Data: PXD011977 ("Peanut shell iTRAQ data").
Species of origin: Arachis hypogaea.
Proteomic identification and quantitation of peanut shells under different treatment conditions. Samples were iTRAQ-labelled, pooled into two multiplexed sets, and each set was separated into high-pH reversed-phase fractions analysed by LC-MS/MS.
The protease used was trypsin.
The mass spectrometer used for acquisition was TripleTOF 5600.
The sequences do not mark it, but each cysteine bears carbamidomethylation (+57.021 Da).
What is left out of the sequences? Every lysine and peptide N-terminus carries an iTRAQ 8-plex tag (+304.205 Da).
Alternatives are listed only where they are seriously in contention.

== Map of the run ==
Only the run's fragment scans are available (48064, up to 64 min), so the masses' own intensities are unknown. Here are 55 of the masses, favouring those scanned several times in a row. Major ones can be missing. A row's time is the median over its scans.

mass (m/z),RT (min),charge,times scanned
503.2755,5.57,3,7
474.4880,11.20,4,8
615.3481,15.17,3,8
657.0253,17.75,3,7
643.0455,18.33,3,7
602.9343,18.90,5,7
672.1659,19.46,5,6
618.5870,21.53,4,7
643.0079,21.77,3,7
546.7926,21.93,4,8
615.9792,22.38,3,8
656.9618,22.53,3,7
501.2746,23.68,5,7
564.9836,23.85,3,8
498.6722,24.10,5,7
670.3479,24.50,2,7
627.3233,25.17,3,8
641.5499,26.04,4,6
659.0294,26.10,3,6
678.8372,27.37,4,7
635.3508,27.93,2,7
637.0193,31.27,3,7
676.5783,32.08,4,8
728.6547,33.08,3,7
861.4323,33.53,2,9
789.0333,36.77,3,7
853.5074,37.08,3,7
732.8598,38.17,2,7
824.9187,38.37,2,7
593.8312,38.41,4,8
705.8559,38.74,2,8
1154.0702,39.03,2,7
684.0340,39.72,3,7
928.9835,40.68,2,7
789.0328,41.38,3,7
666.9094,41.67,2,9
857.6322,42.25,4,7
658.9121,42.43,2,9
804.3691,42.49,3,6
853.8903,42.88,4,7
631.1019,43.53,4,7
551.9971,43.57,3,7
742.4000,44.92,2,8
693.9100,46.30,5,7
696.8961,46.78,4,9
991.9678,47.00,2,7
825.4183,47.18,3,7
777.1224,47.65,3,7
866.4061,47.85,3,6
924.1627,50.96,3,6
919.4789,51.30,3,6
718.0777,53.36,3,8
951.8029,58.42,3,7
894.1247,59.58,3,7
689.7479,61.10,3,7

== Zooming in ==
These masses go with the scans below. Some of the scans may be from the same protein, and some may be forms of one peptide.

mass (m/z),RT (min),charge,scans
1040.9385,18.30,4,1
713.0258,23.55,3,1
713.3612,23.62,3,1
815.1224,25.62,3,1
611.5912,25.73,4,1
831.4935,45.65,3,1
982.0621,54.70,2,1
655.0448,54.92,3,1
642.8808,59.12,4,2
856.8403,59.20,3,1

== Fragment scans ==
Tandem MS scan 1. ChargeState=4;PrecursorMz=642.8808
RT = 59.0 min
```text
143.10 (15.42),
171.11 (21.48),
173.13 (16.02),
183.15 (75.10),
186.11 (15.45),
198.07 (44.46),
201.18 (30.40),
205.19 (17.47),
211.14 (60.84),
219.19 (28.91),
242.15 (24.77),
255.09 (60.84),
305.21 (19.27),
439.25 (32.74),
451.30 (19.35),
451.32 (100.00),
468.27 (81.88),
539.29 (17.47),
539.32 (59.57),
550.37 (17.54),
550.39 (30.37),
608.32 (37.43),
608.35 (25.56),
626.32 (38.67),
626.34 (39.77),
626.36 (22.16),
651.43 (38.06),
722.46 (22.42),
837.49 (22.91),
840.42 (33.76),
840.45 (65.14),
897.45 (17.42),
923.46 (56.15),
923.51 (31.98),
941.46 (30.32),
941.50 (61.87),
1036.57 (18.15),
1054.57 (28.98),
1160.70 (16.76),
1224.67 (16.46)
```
Leading candidate: YASVDTLLGALPLLDATVK
Match confidence: almost certain
Could also be: -
Protein: Pistil-specific extensin-like protein (Ahy_B03g063206, A0A444ZWM9)
Ions assigned:
451.32  y1
468.27  b1
183.15  internal-LP-CO
840.45  b5
941.50  b6
211.14  internal-LP
539.32  b2
923.46  b6-H2O
626.34  b3
651.43  y3
439.25  internal-PLLD
550.39  y2
1054.57  b7
242.15  internal-LGA
837.49  y5
722.46  y4
171.11  internal-LG
305.21  tag ion
1036.57  b7-H2O
1160.70  y8
1224.67  b9

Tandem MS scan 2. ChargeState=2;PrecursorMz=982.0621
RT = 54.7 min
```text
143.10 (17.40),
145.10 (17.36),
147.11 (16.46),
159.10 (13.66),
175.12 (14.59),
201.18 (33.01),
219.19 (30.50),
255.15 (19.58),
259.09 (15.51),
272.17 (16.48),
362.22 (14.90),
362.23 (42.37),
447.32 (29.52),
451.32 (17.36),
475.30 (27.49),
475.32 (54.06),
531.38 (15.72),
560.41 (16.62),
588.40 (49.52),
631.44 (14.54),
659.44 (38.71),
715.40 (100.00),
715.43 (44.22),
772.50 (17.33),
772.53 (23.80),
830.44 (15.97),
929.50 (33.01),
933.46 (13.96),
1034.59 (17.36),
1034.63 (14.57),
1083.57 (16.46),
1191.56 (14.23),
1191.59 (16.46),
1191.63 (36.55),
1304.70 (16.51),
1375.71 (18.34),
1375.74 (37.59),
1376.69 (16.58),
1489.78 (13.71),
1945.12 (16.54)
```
Leading candidate: GLIALFDVDGTLTAPR
Match confidence: almost certain
Could also be: -
Protein: Phosphomannomutase (Ahy_A04g018356, A0A445DDG6)
Ions assigned:
715.40  y7
475.32  b2
588.40  b3
362.23  b1
659.44  b4
929.50  y9
447.32  a2
772.53  b5
255.15  y2-NH3
1375.71  y13
560.41  a3
1304.70  y12
272.17  y2
1191.59  y11
830.44  y8
175.12  y1
1034.63  b7

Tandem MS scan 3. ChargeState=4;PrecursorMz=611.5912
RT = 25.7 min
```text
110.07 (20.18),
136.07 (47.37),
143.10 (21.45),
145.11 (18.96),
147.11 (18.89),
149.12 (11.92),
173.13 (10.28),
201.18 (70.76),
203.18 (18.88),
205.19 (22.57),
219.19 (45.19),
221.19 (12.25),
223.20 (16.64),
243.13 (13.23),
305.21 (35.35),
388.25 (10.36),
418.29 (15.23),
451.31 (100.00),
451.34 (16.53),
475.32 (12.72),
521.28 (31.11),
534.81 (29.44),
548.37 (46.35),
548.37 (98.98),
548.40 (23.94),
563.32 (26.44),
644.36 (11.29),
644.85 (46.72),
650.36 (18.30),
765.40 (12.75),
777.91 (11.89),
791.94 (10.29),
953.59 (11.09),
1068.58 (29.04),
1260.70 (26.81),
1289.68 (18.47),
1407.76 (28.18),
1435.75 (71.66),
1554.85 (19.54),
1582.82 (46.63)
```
Leading candidate: TDKN[+0.9840]GYFFLEAPK
Match confidence: almost certain
Could also be: -
Protein: Pistil-specific extensin-like protein (Ahy_B03g063206, A0A444ZWM9)
Ions assigned:
451.31  y1
548.37  y2
1435.75  b7
136.07  Y immonium
644.85  b6++
1582.82  b8
305.21  tag ion
521.28  b2
534.81  b4++
1407.76  a7
563.32  b5++
243.13  internal-LE
953.59  b3

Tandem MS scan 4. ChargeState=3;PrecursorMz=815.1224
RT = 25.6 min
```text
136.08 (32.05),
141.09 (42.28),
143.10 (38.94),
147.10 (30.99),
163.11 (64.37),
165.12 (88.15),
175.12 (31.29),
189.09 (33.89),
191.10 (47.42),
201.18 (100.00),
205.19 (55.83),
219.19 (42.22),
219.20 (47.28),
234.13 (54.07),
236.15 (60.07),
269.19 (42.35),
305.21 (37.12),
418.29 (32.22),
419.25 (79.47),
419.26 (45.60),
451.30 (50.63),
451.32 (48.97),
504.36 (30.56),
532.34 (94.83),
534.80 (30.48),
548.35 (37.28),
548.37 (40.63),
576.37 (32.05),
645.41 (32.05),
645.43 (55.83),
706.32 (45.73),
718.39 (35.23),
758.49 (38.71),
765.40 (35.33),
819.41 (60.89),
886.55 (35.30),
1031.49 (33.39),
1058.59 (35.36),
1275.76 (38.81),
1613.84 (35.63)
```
Leading candidate: TDKN[+0.9840]GYFFLEAPK
Match confidence: about even
Could also be: -
Protein: Pistil-specific extensin-like protein (Ahy_B03g063206, A0A444ZWM9), if the peptide is right
Ions assigned:
451.32  y1
548.37  y2
718.39  b7++
136.08  Y immonium
534.80  b4++

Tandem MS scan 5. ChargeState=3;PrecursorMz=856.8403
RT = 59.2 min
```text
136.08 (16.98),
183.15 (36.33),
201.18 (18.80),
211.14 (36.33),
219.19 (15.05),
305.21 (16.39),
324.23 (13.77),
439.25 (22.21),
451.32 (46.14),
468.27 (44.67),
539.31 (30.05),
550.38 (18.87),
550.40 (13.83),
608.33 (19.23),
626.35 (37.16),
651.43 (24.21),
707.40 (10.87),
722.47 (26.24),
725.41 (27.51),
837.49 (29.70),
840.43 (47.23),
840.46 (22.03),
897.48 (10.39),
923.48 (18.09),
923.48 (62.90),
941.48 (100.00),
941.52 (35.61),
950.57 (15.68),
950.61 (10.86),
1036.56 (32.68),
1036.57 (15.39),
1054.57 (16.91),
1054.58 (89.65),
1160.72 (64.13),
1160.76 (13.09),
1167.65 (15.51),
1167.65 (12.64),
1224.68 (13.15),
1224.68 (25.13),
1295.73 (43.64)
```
Same neutral mass as scan 1, at another charge and at about the same time. Recurring here: that scan's b7, b9, y1, y2, y3, y4, y5 and y8.
Leading candidate: YASVDTLLGALPLLDATVK
Match confidence: almost certain
Could also be: -
Protein: Pistil-specific extensin-like protein (Ahy_B03g063206, A0A444ZWM9)
Ions assigned:
941.48  b6
1160.72  y8
923.48  b6-H2O
840.43  b5
451.32  y1
468.27  b1
1295.73  b10
626.35  b3
183.15  internal-LP-CO
211.14  internal-LP
1036.56  b7-H2O
539.31  b2
837.49  y5
725.41  b4
722.47  y4
1224.68  b9
651.43  y3
439.25  internal-PLLD
608.33  b3-H2O
136.08  Y immonium
1054.57  b7
305.21  tag ion
950.57  y6
550.40  y2
324.23  internal-LPL
1167.65  b8
707.40  b4-H2O

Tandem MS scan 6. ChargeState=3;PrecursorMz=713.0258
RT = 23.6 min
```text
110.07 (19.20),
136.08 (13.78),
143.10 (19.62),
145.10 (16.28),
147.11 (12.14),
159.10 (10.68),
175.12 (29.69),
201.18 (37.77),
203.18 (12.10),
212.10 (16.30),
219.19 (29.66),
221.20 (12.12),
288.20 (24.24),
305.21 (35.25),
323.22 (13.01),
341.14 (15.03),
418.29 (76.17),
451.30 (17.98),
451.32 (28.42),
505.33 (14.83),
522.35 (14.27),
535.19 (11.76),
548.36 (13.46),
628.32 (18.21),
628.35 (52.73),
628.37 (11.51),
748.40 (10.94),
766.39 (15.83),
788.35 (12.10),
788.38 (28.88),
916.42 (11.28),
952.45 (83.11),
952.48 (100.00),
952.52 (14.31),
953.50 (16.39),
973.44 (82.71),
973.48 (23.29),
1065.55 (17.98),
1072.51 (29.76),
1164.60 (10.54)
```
Leading candidate: ISCTADIVGQCPNELR
Match confidence: almost certain
Could also be: -
Protein: Thaumatin-like protein (Ahy_B05g078971, A0A444Z8U9)
Ions assigned:
952.48  b6
973.44  y8
418.29  b1
628.35  y5
1072.51  y9
175.12  y1
788.38  y6
288.20  y2
1065.55  b7
341.14  internal-PNE
505.33  b2
916.42  y7
748.40  b4-H2O

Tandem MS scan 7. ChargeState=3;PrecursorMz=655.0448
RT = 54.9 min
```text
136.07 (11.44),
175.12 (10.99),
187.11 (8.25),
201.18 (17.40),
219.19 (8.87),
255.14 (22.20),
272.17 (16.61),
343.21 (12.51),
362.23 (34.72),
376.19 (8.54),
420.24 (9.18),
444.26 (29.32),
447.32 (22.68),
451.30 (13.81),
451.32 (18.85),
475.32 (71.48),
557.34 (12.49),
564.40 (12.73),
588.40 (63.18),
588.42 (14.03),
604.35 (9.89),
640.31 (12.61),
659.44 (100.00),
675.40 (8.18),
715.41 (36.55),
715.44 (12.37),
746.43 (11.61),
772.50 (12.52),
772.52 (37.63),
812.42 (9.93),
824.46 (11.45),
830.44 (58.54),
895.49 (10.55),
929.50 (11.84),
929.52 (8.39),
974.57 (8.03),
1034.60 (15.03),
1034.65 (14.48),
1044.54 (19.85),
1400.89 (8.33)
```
Same neutral mass as scan 2, in a different charge state and at about the same time. The peaks in common include scan 2's b3, b4, b5, y1, y2, y7, y8 and y9.
Leading candidate: GLIALFDVDGTLTAPR
Match confidence: almost certain
Could also be: -
Protein: Phosphomannomutase (Ahy_A04g018356, A0A445DDG6)
Ions assigned:
659.44  b4
475.32  b2
588.40  b3
830.44  y8
772.52  b5
715.41  y7
362.23  b1
444.26  y4
447.32  a2
255.14  y2-NH3
1044.54  y10
272.17  y2
1034.60  b7
343.21  y3
557.34  y5
929.50  y9
175.12  y1
812.42  y8-H2O
376.19  internal-LFD

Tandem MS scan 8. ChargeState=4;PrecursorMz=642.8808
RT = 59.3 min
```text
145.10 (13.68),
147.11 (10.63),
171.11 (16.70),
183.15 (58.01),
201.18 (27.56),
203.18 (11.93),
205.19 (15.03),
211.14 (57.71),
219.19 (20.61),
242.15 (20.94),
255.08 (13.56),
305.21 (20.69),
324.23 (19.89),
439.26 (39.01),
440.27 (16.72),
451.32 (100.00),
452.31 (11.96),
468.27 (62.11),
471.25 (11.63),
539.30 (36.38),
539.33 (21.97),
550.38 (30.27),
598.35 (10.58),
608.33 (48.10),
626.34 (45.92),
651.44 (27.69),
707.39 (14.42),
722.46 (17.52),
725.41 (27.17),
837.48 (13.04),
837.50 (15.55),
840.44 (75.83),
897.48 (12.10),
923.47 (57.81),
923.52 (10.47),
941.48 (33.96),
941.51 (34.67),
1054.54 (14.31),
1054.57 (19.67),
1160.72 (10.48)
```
The same precursor as scan 1 and at about the same time. Recurring here: that scan's b3, b5, b7, y1, y2, y3, y5 and y8.
Leading candidate: YASVDTLLGALPLLDATVK
Match confidence: almost certain
Could also be: -
Protein: Pistil-specific extensin-like protein (Ahy_B03g063206, A0A444ZWM9)
Ions assigned:
451.32  y1
840.44  b5
468.27  b1
183.15  internal-LP-CO
923.47  b6-H2O
211.14  internal-LP
608.33  b3-H2O
626.34  b3
539.30  b2
941.48  b6
550.38  y2
651.44  y3
725.41  b4
242.15  internal-LGA
324.23  internal-LPL
1054.57  b7
440.27  a1
171.11  internal-LG
837.50  y5
598.35  a3
1160.72  y8

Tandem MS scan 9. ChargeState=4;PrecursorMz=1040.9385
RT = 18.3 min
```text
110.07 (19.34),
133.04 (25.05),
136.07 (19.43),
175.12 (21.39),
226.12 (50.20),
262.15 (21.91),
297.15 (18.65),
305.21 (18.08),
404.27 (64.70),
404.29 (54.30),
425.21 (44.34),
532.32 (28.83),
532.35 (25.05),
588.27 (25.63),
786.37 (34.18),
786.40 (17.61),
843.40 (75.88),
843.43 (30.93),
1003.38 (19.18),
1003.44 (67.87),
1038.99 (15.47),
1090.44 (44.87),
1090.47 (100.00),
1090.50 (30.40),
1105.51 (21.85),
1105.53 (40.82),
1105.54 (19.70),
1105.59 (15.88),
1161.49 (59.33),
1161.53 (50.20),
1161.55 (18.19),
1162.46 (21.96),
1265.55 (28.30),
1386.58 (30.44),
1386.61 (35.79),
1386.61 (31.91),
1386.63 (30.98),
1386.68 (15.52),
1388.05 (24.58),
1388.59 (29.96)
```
Leading candidate: VQGGCNNACPVFHSNEYCCTDPQASCGPTYYSR
Match confidence: highly likely
Could also be: -
Protein: Thaumatin-like protein (Ahy_B05g078971, A0A444Z8U9)
Ions assigned:
1090.47  y9
843.40  y7
1003.44  y8
1161.49  y10
404.29  b1
425.21  y3
1386.61  y12
786.37  y6
1265.55  b9
588.27  y4
133.04  C(cam) immonium
532.35  b2
1388.05  b21++
262.15  y2
175.12  y1
1105.54  b8
136.07  Y immonium
110.07  H immonium
297.15  internal-PQA

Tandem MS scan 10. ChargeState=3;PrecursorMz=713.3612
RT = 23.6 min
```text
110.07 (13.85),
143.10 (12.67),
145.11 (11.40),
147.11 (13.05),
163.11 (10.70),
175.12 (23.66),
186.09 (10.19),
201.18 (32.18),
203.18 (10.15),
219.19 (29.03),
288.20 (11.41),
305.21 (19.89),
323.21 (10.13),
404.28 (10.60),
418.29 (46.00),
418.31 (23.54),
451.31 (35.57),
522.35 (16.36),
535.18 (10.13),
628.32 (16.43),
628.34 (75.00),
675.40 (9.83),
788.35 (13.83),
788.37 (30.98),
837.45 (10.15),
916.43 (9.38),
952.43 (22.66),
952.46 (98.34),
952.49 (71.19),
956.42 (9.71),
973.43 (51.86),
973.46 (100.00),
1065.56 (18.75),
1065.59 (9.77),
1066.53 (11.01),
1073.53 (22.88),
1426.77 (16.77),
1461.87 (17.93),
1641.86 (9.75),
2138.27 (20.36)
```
Leading candidate: ISCTADIVGQCPNELR with an M+1 precursor
Match confidence: almost certain
Could also be: -
Protein: Thaumatin-like protein (Ahy_B05g078971, A0A444Z8U9)
Ions assigned:
973.46  y8
628.34  y5
952.49  b6
418.29  b1
788.37  y6
175.12  y1
305.21  tag ion
1065.56  b7
288.20  y2
186.09  internal-GQ
837.45  b5
956.42  y8-NH3
916.43  y7

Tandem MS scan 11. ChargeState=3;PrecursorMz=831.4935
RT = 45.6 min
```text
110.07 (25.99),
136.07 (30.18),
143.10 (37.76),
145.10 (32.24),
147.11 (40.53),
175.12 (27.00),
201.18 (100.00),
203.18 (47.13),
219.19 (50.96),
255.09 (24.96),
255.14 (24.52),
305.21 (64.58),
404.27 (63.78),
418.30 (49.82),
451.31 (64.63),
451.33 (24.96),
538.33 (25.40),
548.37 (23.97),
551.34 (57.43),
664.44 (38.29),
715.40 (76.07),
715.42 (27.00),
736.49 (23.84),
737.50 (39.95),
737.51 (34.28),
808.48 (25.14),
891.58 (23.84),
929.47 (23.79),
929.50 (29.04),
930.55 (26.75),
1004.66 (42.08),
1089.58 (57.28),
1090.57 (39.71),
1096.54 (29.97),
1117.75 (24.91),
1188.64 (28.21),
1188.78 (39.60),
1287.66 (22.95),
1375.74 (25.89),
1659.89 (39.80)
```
Relative to scan 7, this peptide measures about 529.35 Da heavier. Shared peaks include scan 7's y1, y7 and y9. Moved by the same mass: scan 7's b1 to 891.58 (b3 here), b2 to 1004.66 (b4 here), b3 to 1117.75 (b5 here), b4 to 1188.78 (b6 here).
Leading candidate: KPGLIALFDVDGTLTAPR
Match confidence: highly likely
Could also be: -
Protein: Phosphomannomutase (Ahy_A04g018356, A0A445DDG6)
Ions assigned:
715.40  y7
1004.66  b4
1188.78  b6
737.51  b1
929.50  y9
175.12  y1
1375.74  y13
1117.75  b5
891.58  b3
1287.66  y12-NH3

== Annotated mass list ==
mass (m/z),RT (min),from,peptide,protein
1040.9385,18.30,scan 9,VQGGCNNACPVFHSNEYCCTDPQASCGPTYYSR,Thaumatin-like protein (A0A444Z8U9)
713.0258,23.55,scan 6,ISCTADIVGQCPNELR,Thaumatin-like protein (A0A444Z8U9)
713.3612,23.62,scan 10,ISCTADIVGQCPNELR with an M+1 precursor,Thaumatin-like protein (A0A444Z8U9)
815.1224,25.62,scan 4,TDKN[+0.9840]GYFFLEAPK (only a guess),"Pistil-specific extensin-like protein (A0A444ZWM9), if the peptide is right"
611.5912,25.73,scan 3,TDKN[+0.9840]GYFFLEAPK,Pistil-specific extensin-like protein (A0A444ZWM9)
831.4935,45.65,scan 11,KPGLIALFDVDGTLTAPR,Phosphomannomutase (A0A445DDG6)
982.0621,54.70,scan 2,GLIALFDVDGTLTAPR,Phosphomannomutase (A0A445DDG6)
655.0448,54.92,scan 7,GLIALFDVDGTLTAPR,Phosphomannomutase (A0A445DDG6)
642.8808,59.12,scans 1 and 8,YASVDTLLGALPLLDATVK,Pistil-specific extensin-like protein (A0A444ZWM9)
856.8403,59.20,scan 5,YASVDTLLGALPLLDATVK,Pistil-specific extensin-like protein (A0A444ZWM9)

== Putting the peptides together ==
- Scans 1, 3, 5 and 8: 2 peptides of Pistil-specific extensin-like protein (Ahy_B03g063206, A0A444ZWM9). These scans cover residues 160-178 and 194-206 of its 271 residues. Scan 4 may belong here too.
- Scans 2, 7 and 11: 2 peptides of Phosphomannomutase (Ahy_A04g018356, A0A445DDG6). These scans cover residues 5-22 of its 247 residues.
- Scans 6, 9 and 10: 2 peptides of Thaumatin-like protein (Ahy_B05g078971, A0A444Z8U9). These scans cover residues 363-411 of its 463 residues.